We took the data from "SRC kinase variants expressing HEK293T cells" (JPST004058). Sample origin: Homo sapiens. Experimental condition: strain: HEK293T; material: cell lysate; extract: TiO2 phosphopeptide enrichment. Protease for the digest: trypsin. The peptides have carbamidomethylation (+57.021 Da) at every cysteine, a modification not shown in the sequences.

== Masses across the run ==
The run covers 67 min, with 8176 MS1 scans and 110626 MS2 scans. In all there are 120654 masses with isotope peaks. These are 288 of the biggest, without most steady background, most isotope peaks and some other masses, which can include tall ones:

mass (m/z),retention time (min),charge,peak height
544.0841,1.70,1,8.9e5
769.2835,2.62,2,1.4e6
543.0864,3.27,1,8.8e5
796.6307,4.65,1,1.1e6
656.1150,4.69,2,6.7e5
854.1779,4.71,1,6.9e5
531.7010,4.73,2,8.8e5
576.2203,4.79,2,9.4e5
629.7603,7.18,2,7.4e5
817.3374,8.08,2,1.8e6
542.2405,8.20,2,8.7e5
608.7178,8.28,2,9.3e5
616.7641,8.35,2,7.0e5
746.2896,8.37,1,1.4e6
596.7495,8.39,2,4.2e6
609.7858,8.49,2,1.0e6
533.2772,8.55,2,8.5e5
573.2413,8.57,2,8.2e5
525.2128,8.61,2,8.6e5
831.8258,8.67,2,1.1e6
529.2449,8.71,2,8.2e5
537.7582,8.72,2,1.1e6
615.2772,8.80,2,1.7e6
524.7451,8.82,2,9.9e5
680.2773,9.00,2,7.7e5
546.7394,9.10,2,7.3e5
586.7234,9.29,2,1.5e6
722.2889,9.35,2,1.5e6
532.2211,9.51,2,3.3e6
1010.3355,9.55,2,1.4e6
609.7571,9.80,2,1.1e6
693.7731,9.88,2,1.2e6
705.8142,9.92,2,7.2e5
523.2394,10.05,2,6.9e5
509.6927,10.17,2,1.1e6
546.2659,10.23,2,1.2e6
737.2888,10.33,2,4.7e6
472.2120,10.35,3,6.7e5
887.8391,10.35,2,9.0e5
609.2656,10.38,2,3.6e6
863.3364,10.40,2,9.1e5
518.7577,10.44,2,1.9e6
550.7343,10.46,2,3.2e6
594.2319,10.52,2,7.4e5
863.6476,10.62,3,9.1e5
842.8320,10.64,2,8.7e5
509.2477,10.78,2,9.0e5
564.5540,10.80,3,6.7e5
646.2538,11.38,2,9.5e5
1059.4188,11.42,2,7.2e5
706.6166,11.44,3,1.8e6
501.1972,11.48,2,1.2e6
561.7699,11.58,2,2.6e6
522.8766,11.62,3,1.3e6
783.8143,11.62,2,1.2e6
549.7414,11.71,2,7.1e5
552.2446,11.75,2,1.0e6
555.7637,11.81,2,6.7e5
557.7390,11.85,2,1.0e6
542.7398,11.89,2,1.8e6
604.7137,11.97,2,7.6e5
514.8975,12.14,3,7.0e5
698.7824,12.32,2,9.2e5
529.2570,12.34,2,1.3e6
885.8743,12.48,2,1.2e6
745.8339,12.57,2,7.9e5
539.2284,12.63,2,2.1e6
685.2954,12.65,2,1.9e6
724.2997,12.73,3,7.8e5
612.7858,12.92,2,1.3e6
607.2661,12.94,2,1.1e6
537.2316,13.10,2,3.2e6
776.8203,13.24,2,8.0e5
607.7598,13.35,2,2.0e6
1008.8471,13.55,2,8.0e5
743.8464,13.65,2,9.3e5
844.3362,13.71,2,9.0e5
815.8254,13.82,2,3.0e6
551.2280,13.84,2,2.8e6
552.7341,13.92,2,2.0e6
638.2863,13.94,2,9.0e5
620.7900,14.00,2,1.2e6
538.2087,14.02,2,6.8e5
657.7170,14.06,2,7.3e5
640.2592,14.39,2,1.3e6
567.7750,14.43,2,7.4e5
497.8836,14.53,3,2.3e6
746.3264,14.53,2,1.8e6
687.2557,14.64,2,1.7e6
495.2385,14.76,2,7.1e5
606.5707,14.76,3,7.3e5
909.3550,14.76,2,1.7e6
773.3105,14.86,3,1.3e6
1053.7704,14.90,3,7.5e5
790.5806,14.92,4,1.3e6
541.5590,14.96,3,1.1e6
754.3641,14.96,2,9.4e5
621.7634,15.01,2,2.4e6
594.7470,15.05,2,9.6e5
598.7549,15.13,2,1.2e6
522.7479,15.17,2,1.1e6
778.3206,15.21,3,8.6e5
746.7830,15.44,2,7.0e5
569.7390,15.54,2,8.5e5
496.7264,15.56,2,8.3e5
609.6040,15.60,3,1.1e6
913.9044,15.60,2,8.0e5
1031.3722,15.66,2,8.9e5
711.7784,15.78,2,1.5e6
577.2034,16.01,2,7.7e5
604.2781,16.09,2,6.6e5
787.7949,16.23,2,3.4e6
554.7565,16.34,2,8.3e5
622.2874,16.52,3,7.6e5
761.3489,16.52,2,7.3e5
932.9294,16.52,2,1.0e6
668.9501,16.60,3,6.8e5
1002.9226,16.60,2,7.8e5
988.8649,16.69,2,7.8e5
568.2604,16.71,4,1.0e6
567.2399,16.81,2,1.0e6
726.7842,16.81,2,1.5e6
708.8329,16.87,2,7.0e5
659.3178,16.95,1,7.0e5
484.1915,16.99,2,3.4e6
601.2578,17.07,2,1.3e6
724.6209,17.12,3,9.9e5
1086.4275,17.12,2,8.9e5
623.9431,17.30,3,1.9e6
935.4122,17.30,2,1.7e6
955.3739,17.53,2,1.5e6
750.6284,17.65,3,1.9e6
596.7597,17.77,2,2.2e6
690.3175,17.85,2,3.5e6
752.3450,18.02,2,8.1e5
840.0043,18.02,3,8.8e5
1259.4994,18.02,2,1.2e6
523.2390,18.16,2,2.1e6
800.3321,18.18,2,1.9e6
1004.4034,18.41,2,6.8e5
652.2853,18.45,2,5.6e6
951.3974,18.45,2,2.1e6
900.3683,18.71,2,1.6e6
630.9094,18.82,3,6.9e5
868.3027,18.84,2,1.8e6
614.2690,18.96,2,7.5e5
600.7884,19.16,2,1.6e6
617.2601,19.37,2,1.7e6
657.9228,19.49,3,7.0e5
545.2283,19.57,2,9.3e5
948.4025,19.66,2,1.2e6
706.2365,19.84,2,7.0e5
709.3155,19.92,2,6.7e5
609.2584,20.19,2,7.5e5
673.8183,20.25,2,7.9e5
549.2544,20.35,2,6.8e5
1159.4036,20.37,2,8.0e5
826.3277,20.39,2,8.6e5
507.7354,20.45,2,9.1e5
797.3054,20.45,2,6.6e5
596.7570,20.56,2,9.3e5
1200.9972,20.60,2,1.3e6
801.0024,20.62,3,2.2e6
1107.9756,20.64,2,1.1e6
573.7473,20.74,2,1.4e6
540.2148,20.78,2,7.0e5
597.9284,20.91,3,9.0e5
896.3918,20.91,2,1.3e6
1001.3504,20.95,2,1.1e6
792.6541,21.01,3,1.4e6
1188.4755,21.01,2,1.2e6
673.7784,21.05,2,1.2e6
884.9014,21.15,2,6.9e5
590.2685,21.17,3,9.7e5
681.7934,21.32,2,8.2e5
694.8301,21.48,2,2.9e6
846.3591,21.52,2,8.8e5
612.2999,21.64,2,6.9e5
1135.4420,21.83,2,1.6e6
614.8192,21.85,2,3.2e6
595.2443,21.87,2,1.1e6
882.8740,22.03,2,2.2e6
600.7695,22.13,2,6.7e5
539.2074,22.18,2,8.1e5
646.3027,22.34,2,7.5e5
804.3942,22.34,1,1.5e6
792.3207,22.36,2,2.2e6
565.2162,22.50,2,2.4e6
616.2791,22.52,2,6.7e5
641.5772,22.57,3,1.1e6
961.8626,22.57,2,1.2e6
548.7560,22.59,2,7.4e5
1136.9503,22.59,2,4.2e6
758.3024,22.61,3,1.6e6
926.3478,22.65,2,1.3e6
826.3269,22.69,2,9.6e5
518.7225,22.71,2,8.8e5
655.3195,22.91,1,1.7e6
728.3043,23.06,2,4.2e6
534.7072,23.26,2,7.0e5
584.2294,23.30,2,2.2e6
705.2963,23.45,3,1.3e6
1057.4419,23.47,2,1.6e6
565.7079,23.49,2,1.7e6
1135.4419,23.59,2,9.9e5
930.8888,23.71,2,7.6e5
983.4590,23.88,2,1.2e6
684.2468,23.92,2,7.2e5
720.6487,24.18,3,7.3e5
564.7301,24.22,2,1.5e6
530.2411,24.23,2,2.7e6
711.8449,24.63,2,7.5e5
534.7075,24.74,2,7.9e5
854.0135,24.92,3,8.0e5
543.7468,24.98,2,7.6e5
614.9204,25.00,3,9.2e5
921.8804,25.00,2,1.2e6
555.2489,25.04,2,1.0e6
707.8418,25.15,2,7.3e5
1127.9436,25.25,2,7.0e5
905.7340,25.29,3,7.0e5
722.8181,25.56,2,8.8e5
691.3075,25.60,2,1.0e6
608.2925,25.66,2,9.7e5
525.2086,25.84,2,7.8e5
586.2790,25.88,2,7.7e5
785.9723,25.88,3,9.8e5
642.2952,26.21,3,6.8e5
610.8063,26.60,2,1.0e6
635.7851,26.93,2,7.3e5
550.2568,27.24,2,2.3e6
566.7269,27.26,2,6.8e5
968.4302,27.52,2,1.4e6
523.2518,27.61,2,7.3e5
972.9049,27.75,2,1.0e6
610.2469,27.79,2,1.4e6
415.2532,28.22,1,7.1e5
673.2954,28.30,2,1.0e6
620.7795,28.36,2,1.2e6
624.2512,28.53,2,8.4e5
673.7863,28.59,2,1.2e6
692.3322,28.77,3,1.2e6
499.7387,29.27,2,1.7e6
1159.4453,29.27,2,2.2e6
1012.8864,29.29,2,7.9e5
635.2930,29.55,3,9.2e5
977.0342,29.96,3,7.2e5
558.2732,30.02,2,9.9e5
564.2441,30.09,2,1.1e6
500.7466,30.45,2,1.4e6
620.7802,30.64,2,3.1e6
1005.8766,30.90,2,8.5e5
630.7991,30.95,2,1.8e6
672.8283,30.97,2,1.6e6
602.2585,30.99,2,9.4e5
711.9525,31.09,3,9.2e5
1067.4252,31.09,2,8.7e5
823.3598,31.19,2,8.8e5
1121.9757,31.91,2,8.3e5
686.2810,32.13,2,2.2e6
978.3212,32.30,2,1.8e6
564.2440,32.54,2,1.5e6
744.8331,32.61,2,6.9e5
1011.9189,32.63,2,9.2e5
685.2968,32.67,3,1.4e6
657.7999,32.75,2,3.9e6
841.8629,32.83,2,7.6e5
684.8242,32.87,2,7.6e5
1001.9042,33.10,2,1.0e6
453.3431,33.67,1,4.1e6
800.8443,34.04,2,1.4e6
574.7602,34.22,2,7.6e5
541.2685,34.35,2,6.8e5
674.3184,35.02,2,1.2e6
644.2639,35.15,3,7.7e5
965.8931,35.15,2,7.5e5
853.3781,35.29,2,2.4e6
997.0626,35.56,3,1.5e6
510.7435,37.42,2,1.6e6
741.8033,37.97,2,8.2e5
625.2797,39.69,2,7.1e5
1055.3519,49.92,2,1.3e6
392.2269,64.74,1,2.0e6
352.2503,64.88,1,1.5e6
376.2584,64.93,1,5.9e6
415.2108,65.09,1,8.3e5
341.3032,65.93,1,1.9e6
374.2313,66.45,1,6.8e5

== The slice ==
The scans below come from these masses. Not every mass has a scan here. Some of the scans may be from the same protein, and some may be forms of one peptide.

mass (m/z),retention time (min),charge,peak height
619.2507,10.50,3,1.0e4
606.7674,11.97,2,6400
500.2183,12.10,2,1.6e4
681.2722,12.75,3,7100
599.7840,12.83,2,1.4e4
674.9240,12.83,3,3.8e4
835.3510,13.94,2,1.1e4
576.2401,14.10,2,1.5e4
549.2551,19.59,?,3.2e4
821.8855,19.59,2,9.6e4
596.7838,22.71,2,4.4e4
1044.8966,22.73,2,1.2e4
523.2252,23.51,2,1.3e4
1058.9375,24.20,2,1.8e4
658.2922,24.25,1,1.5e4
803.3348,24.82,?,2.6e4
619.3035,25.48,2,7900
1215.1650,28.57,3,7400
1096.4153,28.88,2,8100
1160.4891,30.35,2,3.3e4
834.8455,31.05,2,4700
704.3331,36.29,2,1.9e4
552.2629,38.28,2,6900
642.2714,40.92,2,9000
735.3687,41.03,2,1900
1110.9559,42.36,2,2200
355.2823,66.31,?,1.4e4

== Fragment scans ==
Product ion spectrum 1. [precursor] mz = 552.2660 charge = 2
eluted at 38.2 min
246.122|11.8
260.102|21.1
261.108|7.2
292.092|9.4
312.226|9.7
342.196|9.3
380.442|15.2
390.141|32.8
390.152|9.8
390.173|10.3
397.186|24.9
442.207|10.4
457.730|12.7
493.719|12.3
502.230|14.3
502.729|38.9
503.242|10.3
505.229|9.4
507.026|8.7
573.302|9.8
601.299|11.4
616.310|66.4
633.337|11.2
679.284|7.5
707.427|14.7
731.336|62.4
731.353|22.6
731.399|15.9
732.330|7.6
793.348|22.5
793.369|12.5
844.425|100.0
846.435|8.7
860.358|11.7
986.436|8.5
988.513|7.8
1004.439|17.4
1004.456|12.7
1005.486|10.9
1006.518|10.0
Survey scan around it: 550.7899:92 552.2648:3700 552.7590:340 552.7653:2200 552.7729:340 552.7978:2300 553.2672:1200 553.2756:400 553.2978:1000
Candidate: VCLDIIY[+79.9663]K
Probability correct: 99%
From: DNA-dependent protein kinase catalytic subunit (PRKDC, P78527)
Explained peaks: b2 (260.10), y2 (390.14), y7-H2O++ (493.72), internal CLDI (502.23), y7++ (502.73), a5 (573.30), b5 (601.30), y4 (616.31), y5 (731.34), y6 (844.43), y7-H2O (986.44), y7 (1004.46)

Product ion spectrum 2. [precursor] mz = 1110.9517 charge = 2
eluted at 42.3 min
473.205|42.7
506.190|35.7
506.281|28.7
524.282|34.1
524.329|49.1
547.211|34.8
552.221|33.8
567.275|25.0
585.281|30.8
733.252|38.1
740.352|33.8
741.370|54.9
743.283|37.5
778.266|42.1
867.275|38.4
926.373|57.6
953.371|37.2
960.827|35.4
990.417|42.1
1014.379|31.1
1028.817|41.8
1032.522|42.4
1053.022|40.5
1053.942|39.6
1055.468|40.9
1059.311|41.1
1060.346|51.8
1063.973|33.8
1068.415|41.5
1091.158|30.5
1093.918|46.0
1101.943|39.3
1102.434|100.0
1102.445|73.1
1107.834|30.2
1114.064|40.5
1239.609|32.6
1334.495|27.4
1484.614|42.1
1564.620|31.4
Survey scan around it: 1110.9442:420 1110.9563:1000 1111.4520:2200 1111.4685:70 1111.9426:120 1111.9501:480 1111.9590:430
Candidate: QQNES[+79.9663]AEDEQELSEVFMK
Probability correct: 50%
Other candidates: QQNESAEDEQELS[+79.9663]EVFMK (10%)
The doubt is over which residue is modified.
From: DNA-directed RNA polymerase II subunit RPB4 (POLR2D, O15514), if the peptide is right
Explained peaks (first sequence): y4-H2O (506.28), y4 (524.28), y6 (740.35), b7 (867.28), p-H2O++ (1101.94), p-NH3++ (1102.45), y10 (1239.61)

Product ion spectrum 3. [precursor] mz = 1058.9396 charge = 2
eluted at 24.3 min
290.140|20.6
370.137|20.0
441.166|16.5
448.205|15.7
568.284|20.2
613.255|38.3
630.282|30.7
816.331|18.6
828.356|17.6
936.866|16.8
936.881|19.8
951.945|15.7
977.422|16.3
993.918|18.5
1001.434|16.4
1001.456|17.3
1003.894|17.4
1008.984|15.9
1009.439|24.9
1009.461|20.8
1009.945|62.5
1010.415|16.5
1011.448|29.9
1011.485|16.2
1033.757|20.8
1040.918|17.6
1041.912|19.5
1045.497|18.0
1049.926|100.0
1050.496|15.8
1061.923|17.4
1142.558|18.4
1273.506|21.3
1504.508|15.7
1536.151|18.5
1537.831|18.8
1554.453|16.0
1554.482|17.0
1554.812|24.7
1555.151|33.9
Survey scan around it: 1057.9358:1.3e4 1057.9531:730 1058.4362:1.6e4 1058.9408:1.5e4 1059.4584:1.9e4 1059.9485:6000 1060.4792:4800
Candidate: QNSGAATSEETLNDS[+79.9663]LEDR
Probability correct: 50%
Other candidates: QNSGAATSEET[+79.9663]LNDSLEDR (5%)
The doubt is over which residue is modified.
From: MAX gene-associated protein (MGA, Q8IWI9), if the peptide is right
Explained peaks (first sequence): b4-NH3 (370.14), b5-NH3 (441.17), b7-NH3 (613.26), b7 (630.28), b9-H2O (828.36), p-H3PO4++ (1009.95), p-H2O++ (1049.93)

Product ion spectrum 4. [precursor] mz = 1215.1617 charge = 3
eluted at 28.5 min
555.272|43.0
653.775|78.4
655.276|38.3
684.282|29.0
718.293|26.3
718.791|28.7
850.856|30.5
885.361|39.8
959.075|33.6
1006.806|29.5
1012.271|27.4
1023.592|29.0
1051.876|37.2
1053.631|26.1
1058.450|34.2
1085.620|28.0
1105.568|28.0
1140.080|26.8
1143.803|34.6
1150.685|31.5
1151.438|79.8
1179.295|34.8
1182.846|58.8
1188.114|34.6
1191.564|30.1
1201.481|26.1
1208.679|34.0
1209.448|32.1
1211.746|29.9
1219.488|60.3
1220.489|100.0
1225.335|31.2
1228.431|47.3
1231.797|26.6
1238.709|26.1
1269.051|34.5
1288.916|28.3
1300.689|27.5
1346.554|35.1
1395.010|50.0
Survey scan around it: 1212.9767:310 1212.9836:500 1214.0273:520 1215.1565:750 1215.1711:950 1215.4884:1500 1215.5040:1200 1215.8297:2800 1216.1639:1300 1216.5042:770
Candidate: not identified

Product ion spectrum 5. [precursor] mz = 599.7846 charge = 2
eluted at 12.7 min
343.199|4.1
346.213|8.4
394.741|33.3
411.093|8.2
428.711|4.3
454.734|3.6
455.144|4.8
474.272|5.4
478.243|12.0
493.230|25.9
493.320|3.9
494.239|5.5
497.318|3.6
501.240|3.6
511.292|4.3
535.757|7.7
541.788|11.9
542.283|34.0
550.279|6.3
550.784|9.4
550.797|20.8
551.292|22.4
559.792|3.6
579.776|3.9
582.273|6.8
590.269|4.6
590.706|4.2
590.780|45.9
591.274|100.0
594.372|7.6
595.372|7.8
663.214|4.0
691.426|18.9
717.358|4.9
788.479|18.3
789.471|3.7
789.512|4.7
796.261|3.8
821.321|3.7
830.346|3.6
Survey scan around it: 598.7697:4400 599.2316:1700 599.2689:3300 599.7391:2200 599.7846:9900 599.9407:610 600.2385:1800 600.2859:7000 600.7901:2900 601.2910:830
Candidate: QDS[+79.9663]PPPKPPR
Probability correct: 99%
From: Tyrosine-protein phosphatase non-receptor type 12 (PTPN12, Q05209)
Explained peaks: y6++ (346.21), y7++ (394.74), b3 (411.09), y8++ (478.24), y4 (497.32), y9++ (535.76), p-H3PO4++ (550.80), p-H2O++ (590.78), p-NH3++ (591.27), y5 (594.37), y6 (691.43), y7 (788.48), b7 (830.35)

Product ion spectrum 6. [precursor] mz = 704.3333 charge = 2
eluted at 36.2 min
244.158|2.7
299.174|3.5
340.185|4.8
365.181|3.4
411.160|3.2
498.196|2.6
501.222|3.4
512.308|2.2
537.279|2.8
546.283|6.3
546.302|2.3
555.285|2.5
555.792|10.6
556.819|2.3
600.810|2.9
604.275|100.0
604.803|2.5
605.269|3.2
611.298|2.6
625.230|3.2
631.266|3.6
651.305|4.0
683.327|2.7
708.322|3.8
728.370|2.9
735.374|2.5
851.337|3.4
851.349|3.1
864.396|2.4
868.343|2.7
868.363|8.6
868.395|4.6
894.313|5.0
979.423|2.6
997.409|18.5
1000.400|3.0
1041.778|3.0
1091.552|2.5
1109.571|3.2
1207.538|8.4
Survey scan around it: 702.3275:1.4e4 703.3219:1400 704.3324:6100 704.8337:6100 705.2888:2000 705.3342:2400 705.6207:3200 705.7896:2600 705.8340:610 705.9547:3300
Candidate: SIPLECPLSS[+79.9663]PK
Probability correct: 95%
Other candidates: SIPLECPLS[+79.9663]SPK (5%)
The doubt is over which residue is modified.
From: A-kinase anchor protein 1, mitochondrial (AKAP1, Q92667)
Explained peaks (first sequence): internal PLE (340.19), y3 (411.16), y4 (498.20), y10-H3PO4++ (555.29), y10++ (604.28), y6 (708.32), y7-NH3 (851.34), y7 (868.36), y8 (997.41), y10-H3PO4 (1109.57), y10 (1207.54)

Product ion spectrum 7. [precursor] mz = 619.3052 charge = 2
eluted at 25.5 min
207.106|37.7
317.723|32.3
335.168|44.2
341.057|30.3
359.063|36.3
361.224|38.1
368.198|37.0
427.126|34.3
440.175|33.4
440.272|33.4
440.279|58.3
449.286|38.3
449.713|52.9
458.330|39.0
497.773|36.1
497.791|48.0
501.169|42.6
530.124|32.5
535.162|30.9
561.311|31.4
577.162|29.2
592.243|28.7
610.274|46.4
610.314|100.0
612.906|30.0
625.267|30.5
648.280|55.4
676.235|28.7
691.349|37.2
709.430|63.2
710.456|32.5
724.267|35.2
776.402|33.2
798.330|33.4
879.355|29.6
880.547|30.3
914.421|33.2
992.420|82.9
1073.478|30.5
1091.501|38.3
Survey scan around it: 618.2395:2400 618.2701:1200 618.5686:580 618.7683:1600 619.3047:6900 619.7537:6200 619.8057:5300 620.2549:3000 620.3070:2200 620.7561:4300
Candidate: Y[+79.9663]DGINHVIVK
Probability correct: 99%
From: Chimeric ERCC6-PGBD3 protein (ERCC6, P0DP91) (or a close relative)
Explained peaks: b2-H2O (341.06), b2 (359.06), b7++ (440.18), y8++ (440.27), internal HVIV (449.29), y4 (458.33), y9++ (497.79), y6 (709.43), b7 (879.36), b8 (992.42), b9-H2O (1073.48), b9 (1091.50)

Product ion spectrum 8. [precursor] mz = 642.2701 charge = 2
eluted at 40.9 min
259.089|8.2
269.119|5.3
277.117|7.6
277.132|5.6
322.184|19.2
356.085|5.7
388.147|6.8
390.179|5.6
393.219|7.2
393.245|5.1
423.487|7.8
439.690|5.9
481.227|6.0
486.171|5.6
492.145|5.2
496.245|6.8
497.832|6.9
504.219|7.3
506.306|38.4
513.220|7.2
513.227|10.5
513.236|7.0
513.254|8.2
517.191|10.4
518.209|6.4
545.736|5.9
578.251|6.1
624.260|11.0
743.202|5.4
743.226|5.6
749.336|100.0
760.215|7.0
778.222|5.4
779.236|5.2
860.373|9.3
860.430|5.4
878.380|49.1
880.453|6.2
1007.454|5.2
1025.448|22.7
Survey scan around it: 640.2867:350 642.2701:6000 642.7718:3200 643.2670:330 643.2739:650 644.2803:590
Candidate: EEFEY[+79.9663]IAFR
Probability correct: 99%
From: Endoplasmic reticulum junction formation protein lunapark (LNPK, Q9C0E8)
Explained peaks: b2 (259.09), internal EF (277.12), y2 (322.18), b3-H2O (388.15), y3 (393.22), y6++ (439.69), y7-H2O++ (504.22), y4 (506.31), y7++ (513.23), b4-H2O (517.19), y5 (749.34), b5-H2O (760.22), b5 (778.22), y6-H2O (860.37), y6 (878.38), y7-H2O (1007.45), y7 (1025.45)

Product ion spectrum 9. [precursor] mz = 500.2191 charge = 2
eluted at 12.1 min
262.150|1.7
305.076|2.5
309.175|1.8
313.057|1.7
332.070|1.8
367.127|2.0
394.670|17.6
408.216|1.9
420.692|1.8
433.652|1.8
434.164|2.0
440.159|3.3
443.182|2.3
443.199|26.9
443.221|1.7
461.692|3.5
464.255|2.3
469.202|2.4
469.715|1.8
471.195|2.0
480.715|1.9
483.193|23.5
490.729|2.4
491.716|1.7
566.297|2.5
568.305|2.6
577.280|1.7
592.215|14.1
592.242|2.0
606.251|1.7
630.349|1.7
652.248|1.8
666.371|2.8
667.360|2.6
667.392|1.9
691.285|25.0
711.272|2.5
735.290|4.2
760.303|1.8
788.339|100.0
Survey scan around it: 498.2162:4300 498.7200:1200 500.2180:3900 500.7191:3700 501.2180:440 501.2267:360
Candidate: NPPVY[+79.9663]SSR
Probability correct: 98%
From: MAX gene-associated protein (MGA, Q8IWI9)
Explained peaks: y2 (262.15), y6++ (394.67), internal PVY[+79.9663] (440.16), y7++ (443.20), y4 (592.22), y5 (691.29), y6 (788.34)

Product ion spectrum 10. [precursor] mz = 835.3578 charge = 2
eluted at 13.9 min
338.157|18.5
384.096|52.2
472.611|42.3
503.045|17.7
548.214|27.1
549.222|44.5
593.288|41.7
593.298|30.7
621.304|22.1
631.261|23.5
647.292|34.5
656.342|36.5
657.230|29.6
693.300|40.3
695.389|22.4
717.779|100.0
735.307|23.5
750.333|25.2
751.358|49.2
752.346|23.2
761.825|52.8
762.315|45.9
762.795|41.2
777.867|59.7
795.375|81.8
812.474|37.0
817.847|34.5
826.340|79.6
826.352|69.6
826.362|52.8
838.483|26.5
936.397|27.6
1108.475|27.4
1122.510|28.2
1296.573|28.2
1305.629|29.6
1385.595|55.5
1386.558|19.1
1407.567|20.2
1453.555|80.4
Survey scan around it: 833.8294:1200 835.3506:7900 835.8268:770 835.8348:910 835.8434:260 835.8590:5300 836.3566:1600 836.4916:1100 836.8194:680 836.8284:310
Candidate: FHAQHEGESVSY[+79.9663]AK
Probability correct: 99%
From: Nuclear receptor coactivator 2 (NCOA2, Q15596)
Explained peaks: b3-H2O (338.16), y4 (548.21), a5 (593.30), b5 (621.30), y5 (647.29), y12++ (693.30), b12-H2O++ (717.78), b6 (750.33), y13++ (761.83), b13++ (762.32), p-H2O++ (826.35), b8 (936.40), b10 (1122.51), y12 (1385.60)

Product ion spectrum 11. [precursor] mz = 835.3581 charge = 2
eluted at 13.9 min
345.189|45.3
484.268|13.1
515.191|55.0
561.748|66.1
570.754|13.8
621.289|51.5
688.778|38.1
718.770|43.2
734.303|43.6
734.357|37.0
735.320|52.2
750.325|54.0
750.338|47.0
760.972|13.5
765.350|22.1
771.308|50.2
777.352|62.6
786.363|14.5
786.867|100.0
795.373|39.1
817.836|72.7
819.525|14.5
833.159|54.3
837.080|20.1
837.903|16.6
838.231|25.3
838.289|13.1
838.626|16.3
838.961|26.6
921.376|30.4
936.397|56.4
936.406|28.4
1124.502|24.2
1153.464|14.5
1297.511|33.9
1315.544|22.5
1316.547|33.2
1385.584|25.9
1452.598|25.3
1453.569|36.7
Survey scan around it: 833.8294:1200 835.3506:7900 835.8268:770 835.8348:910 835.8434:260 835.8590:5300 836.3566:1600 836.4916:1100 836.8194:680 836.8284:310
The same precursor as scan 10 and at about the same time. The peaks in common include scan 10's b5, b6, b8 and y12.
Candidate: FHAQHEGESVSY[+79.9663]AK
Probability correct: 90%
From: Nuclear receptor coactivator 2 (NCOA2, Q15596)
Explained peaks: b10++ (561.75), b5 (621.29), y6 (734.30), b6 (750.34), p-H3PO4++ (786.36), b8 (936.40), y11-NH3 (1297.51), y12 (1385.58)

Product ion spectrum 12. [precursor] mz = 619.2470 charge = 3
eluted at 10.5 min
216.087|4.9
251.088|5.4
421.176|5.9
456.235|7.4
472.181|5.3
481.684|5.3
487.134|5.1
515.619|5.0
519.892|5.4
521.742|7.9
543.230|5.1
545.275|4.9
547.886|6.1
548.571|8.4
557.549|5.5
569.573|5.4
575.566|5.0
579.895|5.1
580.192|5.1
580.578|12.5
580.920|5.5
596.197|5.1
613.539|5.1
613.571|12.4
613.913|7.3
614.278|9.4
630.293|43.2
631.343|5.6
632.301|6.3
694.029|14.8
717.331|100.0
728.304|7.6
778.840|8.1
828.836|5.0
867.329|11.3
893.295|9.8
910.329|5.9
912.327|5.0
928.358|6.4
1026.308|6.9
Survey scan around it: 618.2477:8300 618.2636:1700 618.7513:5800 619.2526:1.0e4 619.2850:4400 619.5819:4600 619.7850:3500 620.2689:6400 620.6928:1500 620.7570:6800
Candidate: NSS[+79.9663]DQEGNNISSSSGHR
Probability correct: 70%
Other candidates: NS[+79.9663]SDQEGNNISSSSGHR (15%)
The doubt is over which residue is modified.
From: MAX gene-associated protein (MGA, Q8IWI9)
Explained peaks (first sequence): y4 (456.24), p-NH3+++ (613.57), y12-NH3++ (614.28), y6 (630.29), y7 (717.33), y15-H3PO4++ (778.84), p++ (928.36), b9 (1026.31)

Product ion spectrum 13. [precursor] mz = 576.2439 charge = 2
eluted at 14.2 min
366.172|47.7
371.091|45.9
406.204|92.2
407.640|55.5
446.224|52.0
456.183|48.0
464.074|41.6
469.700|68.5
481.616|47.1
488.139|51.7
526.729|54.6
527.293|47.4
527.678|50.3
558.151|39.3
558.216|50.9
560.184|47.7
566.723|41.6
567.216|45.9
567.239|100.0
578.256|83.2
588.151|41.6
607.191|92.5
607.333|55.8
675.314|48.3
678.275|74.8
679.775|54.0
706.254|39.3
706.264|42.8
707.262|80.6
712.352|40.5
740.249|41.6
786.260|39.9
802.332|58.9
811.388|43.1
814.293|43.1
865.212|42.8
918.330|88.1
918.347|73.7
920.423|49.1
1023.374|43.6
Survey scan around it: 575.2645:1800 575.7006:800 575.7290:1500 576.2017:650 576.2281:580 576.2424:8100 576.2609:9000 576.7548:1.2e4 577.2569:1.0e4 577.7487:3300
Candidate: Y[+79.9663]PHEVPDSK
Probability correct: 95%
From: MAX gene-associated protein (MGA, Q8IWI9)
Explained peaks: y7++ (406.20), y4 (446.22), y5-H2O (527.29), p-H2O++ (567.24), b4 (607.19), internal PHEVPD (675.31), b5 (706.26), y7 (811.39), b7 (918.35)

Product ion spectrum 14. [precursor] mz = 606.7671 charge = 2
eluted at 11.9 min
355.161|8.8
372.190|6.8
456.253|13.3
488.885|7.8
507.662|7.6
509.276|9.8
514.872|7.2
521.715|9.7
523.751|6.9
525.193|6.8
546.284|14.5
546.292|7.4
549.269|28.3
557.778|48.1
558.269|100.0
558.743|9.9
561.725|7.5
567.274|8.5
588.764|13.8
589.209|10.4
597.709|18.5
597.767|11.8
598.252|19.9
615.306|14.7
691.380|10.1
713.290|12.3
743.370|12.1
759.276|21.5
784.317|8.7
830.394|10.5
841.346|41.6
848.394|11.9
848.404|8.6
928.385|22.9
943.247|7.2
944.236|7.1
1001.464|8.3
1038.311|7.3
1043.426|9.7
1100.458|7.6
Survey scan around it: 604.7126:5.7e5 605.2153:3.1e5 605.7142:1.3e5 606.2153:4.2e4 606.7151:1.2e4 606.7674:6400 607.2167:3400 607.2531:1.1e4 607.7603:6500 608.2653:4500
Candidate: LGNSGAS[+79.9663]PSSAGK
Probability correct: 95%
From: MAX gene-associated protein (MGA, Q8IWI9)
Explained peaks: b4-NH3 (355.16), b4 (372.19), y11++ (521.72), y6 (546.28), p-H3PO4++ (557.78), p-H2O++ (597.77), p-NH3++ (598.25), y7-H3PO4 (615.31), y7 (713.29), y9-H3PO4 (743.37), y8 (784.32), y10-H3PO4 (830.39), y9 (841.35), y10 (928.39), y12-H3PO4 (1001.46)

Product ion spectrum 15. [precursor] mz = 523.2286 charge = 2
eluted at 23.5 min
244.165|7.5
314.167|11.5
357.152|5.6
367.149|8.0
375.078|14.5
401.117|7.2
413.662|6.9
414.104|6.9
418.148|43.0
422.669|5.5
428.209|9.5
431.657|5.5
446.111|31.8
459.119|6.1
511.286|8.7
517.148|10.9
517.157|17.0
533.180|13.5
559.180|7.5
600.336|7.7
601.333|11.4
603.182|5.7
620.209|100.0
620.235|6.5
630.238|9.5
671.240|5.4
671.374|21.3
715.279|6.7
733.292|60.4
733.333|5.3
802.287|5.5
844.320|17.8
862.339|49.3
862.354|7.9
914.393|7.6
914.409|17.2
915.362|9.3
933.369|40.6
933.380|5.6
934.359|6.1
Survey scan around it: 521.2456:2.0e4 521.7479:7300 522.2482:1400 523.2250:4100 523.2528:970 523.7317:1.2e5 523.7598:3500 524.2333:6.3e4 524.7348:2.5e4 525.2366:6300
Candidate: MY[+79.9663]AALGDPK
Probability correct: 99%
From: DNA-dependent protein kinase catalytic subunit (PRKDC, P78527)
Explained peaks: y2 (244.17), b2 (375.08), b3 (446.11), y5-H2O (511.29), b4 (517.15), y6 (600.34), b5 (630.24), y7 (671.37), b7 (802.29), y8 (914.41)

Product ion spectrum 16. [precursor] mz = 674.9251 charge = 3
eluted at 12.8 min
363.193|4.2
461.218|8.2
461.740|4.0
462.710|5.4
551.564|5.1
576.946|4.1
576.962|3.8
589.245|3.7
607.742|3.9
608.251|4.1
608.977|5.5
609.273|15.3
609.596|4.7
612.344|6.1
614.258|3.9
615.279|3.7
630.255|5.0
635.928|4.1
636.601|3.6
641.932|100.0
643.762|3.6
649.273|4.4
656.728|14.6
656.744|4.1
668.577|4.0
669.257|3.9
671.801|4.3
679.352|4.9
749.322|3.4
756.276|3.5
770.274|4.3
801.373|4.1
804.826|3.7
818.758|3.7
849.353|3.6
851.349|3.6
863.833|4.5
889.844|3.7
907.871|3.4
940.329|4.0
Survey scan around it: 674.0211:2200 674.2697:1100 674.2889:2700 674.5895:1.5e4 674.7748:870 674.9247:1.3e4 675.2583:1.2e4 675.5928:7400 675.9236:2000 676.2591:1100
Candidate: unknown

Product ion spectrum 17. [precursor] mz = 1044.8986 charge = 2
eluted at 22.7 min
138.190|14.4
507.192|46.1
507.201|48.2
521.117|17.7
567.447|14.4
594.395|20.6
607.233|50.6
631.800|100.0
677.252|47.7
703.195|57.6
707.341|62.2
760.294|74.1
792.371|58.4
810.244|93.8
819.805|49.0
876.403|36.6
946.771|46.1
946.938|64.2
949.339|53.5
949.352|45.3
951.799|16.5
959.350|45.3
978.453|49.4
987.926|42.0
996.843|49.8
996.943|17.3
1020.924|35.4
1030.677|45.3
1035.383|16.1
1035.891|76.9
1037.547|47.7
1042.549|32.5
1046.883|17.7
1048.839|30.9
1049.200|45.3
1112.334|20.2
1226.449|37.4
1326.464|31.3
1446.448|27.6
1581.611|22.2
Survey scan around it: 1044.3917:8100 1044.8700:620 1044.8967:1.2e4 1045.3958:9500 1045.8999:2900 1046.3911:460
Candidate: unknown

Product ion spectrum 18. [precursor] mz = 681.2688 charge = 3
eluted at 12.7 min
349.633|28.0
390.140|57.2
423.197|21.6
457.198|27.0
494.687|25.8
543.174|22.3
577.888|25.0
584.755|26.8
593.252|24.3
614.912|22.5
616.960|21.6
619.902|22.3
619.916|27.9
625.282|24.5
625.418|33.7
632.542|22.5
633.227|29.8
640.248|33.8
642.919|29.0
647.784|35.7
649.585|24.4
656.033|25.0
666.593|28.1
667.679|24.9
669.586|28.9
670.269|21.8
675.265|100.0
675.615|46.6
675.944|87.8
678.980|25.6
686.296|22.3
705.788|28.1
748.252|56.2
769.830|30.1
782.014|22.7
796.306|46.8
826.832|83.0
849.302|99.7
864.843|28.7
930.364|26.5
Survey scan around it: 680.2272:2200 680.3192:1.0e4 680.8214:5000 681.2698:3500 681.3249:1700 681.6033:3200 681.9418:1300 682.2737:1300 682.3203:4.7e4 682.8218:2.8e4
Candidate: PSEHSCITGSHTDQDY[+79.9663]K
Probability correct: 90%
From: MAX gene-associated protein (MGA, Q8IWI9)
Explained peaks: b6++ (349.63), y2 (390.14), y4 (633.23), b12++ (647.78), p-H2O+++ (675.27), y5 (748.25), y13++ (796.31), b15++ (826.83), y6 (849.30), y14++ (864.84)

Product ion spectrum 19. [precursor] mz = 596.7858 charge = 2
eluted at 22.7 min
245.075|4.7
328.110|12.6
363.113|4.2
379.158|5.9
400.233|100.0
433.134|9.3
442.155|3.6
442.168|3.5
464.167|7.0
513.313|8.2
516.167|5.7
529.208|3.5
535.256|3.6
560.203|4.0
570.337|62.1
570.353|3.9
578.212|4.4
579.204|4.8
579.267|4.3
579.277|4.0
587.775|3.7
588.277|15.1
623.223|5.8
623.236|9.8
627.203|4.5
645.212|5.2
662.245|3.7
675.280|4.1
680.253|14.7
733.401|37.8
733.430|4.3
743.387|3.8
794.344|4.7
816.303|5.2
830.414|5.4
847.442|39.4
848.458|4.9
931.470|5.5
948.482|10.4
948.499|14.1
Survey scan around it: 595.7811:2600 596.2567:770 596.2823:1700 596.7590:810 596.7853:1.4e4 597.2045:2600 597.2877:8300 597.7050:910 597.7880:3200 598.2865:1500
Candidate: DETNYGIPQR
Probability correct: 99%
From: Small ribosomal subunit protein RACK1 (RACK1, P63244)
Explained peaks: b2 (245.08), b3-H2O (328.11), y3 (400.23), b4-H2O (442.16), y4 (513.31), y5 (570.34), p-H2O++ (587.78), p-NH3++ (588.28), b5 (623.24), b6-H2O (662.25), b6 (680.25), y6 (733.40), y7-NH3 (830.41), y7 (847.44), y8-NH3 (931.47), y8 (948.48)

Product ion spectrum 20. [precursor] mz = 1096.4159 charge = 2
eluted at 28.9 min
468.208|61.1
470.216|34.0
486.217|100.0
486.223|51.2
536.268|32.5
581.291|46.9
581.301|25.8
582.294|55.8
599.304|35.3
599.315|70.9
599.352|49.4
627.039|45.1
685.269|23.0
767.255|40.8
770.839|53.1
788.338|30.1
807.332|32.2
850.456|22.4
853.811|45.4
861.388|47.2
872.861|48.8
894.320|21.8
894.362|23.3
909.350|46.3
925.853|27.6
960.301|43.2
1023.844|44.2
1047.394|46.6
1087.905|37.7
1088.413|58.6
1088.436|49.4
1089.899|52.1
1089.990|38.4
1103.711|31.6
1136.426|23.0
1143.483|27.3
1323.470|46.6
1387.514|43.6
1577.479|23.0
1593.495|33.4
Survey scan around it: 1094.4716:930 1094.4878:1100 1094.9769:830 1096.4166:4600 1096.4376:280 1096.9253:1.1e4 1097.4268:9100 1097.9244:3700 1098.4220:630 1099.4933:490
Candidate: EDQLLCTDCYSNEYS[+79.9663]SK
Probability correct: 20%
Other candidates: EDQLLCTDCYSNEYSS[+79.9663]K (15%); EDQLLCTDCYS[+79.9663]NEYSSK (10%); EDQLLCTDCYSNEY[+79.9663]SSK (10%)
The doubt is over which residue is modified.
From: Four and a half LIM domains protein 2 (FHL2, Q14192), if the peptide is right
Explained peaks (first sequence): b4-H2O (468.21), b4 (486.22), b5-H2O (581.29), b5 (599.30), y13++ (853.81), y7 (894.32), p-NH3++ (1087.91), p-NH3++ 13C (1088.41), y12 (1593.50)

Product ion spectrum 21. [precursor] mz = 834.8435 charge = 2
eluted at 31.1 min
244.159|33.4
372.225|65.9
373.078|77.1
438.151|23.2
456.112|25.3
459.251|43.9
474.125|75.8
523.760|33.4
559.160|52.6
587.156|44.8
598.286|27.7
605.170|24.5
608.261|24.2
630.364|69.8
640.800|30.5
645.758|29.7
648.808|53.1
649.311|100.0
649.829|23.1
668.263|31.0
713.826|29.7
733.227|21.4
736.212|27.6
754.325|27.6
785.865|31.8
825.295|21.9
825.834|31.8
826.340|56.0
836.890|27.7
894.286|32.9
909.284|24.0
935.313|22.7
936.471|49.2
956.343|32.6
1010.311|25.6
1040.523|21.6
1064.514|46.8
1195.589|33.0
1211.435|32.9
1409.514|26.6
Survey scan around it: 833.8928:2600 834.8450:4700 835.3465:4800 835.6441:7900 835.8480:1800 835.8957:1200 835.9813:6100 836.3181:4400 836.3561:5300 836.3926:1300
Candidate: Y[+79.9663]ETMQCFAVSQPK
Probability correct: 99%
From: Nuclear receptor coactivator 2 (NCOA2, Q15596)
Explained peaks: y3 (372.23), b2 (373.08), b3-H2O (456.11), y4 (459.25), b3 (474.13), y9-H2O++ (523.76), b4-H2O (587.16), y10++ (598.29), b4 (605.17), y11++ (648.81), b5 (733.23), p-H3PO4++ (785.87), p-H2O++ (825.83), p-NH3++ (826.34), y8 (936.47), y9 (1064.51)

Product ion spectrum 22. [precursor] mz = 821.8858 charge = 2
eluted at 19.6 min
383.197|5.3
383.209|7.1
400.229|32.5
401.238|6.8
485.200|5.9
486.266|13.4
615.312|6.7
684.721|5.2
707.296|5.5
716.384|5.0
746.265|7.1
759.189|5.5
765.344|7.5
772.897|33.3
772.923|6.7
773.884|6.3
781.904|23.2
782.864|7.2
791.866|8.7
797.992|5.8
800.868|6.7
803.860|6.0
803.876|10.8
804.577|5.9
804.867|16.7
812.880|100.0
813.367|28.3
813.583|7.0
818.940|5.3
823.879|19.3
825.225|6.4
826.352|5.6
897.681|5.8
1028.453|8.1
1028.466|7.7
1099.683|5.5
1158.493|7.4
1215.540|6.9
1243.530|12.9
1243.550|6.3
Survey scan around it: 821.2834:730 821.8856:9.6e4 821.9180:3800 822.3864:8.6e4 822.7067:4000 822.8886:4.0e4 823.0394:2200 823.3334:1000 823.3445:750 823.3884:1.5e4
Candidate: LTRDETNY[+79.9663]GIPQR
Probability correct: 90%
From: Small ribosomal subunit protein RACK1 (RACK1, P63244)
Explained peaks: y3-NH3 (383.21), y3 (400.23), b4 (486.27), b5 (615.31), y12++ (765.34), p-H3PO4++ (772.90), p-H2O++ (812.88), y6 (813.37), y8 (1028.45), a10 (1215.54), b10 (1243.53)

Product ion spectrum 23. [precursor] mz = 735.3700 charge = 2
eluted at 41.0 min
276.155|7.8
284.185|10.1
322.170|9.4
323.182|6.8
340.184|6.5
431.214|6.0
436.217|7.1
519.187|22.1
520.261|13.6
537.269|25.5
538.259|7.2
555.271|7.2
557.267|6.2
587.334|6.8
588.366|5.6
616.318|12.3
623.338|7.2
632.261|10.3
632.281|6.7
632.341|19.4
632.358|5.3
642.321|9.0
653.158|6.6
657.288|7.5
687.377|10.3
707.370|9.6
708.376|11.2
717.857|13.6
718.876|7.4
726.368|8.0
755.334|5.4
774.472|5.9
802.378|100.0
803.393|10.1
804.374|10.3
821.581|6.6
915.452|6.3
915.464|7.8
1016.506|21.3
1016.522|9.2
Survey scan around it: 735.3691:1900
Candidate: EPLNTIGLIY[+79.9663]EK
Probability correct: 99%
From: Serine/threonine-protein kinase TBK1 (TBK1, Q9UHD2)
Explained peaks: y2 (276.16), b3-H2O (322.17), b3 (340.18), b4-H2O (436.22), y3 (519.19), b5-H2O (537.27), b5-NH3 (538.26), b5 (555.27), y9-NH3++ (557.27), y4 (632.26), b7-H2O (707.37), p-H2O++ (726.37), y6 (802.38), y7 (915.46), y8 (1016.51)

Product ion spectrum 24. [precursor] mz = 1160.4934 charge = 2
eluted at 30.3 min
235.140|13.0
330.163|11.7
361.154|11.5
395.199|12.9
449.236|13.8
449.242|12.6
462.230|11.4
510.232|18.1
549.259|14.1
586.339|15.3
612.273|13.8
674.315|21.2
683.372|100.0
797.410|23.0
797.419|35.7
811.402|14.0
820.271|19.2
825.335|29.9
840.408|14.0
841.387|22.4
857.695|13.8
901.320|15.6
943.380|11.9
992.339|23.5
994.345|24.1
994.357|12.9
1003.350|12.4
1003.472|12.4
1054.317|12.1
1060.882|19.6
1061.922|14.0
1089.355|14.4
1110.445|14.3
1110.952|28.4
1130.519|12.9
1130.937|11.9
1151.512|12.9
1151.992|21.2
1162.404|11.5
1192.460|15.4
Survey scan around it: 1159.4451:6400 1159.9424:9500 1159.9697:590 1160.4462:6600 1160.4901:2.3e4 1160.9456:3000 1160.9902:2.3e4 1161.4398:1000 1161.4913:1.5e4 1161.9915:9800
Candidate: SLEY[+79.9663]CSTASIDSENPPDLNK
Probability correct: 55%
Other candidates: SLEYCSTAS[+79.9663]IDSENPPDLNK (10%); SLEYCS[+79.9663]TASIDSENPPDLNK (10%); SLEYCSTASIDS[+79.9663]ENPPDLNK (10%)
The doubt is over which residue is modified.
From: DNA-dependent protein kinase catalytic subunit (PRKDC, P78527)
Explained peaks (first sequence): b3 (330.16), y6 (683.37), y7 (797.42), b6 (820.27), b8 (992.34), p-NH3++ (1151.99), b10 (1192.46)

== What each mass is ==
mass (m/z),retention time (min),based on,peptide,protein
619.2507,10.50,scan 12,NSS[+79.9663]DQEGNNISSSSGHR (site uncertain),MGA
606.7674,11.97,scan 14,LGNSGAS[+79.9663]PSSAGK,MGA
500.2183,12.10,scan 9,NPPVY[+79.9663]SSR,MGA
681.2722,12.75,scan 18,PSEHSCITGSHTDQDY[+79.9663]K,MGA
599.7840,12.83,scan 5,QDS[+79.9663]PPPKPPR,PTPN12
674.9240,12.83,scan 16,unknown,-
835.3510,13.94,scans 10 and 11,FHAQHEGESVSY[+79.9663]AK,NCOA2
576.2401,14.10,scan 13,Y[+79.9663]PHEVPDSK,MGA
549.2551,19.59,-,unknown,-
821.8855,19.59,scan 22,LTRDETNY[+79.9663]GIPQR,RACK1
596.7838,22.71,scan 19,DETNYGIPQR,RACK1
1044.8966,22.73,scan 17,unknown,-
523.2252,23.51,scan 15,MY[+79.9663]AALGDPK,PRKDC
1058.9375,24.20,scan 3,QNSGAATSEETLNDS[+79.9663]LEDR (only a guess),"MGA, if the peptide is right"
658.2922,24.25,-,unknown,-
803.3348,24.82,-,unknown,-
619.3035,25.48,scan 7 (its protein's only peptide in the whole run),Y[+79.9663]DGINHVIVK,ERCC6 (or a close relative) (rests on one peptide)
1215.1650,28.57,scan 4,unknown,-
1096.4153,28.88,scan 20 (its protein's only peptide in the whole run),EDQLLCTDCYSNEYS[+79.9663]SK (only a guess),"FHL2, if the peptide is right (rests on one peptide)"
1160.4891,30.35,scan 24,SLEY[+79.9663]CSTASIDSENPPDLNK (site uncertain),PRKDC
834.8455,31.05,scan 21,Y[+79.9663]ETMQCFAVSQPK,NCOA2
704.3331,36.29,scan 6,SIPLECPLSS[+79.9663]PK (site uncertain),AKAP1
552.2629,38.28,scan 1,VCLDIIY[+79.9663]K,PRKDC
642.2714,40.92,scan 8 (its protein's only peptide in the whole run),EEFEY[+79.9663]IAFR,LNPK (rests on one peptide)
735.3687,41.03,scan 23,EPLNTIGLIY[+79.9663]EK,TBK1
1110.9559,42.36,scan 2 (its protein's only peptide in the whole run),QQNES[+79.9663]AEDEQELSEVFMK (uncertain),"POLR2D, if the peptide is right (rests on one peptide)"
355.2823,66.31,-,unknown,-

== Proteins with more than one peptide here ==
- Scans 1, 15 and 24: 3 peptides of DNA-dependent protein kinase catalytic subunit (PRKDC, P78527). These scans cover residues 2434-2441, 3010-3029 and 3613-3621 of its 4128 residues.
- Scans 9, 12, 13, 14 and 18: 5 peptides of MAX gene-associated protein (MGA, Q8IWI9). These scans cover residues 275-291, 1387-1394, 2047-2063, 2671-2679 and 3053-3065 of its 3065 residues. Scan 3 may belong here too.
- Scans 10, 11 and 21: 2 peptides of Nuclear receptor coactivator 2 (NCOA2, Q15596). These scans cover residues 224-236 and 307-320 of its 1464 residues.
- Scans 19 and 22: 2 peptides of Small ribosomal subunit protein RACK1 (RACK1, P63244). These scans cover residues 45-57 of its 317 residues.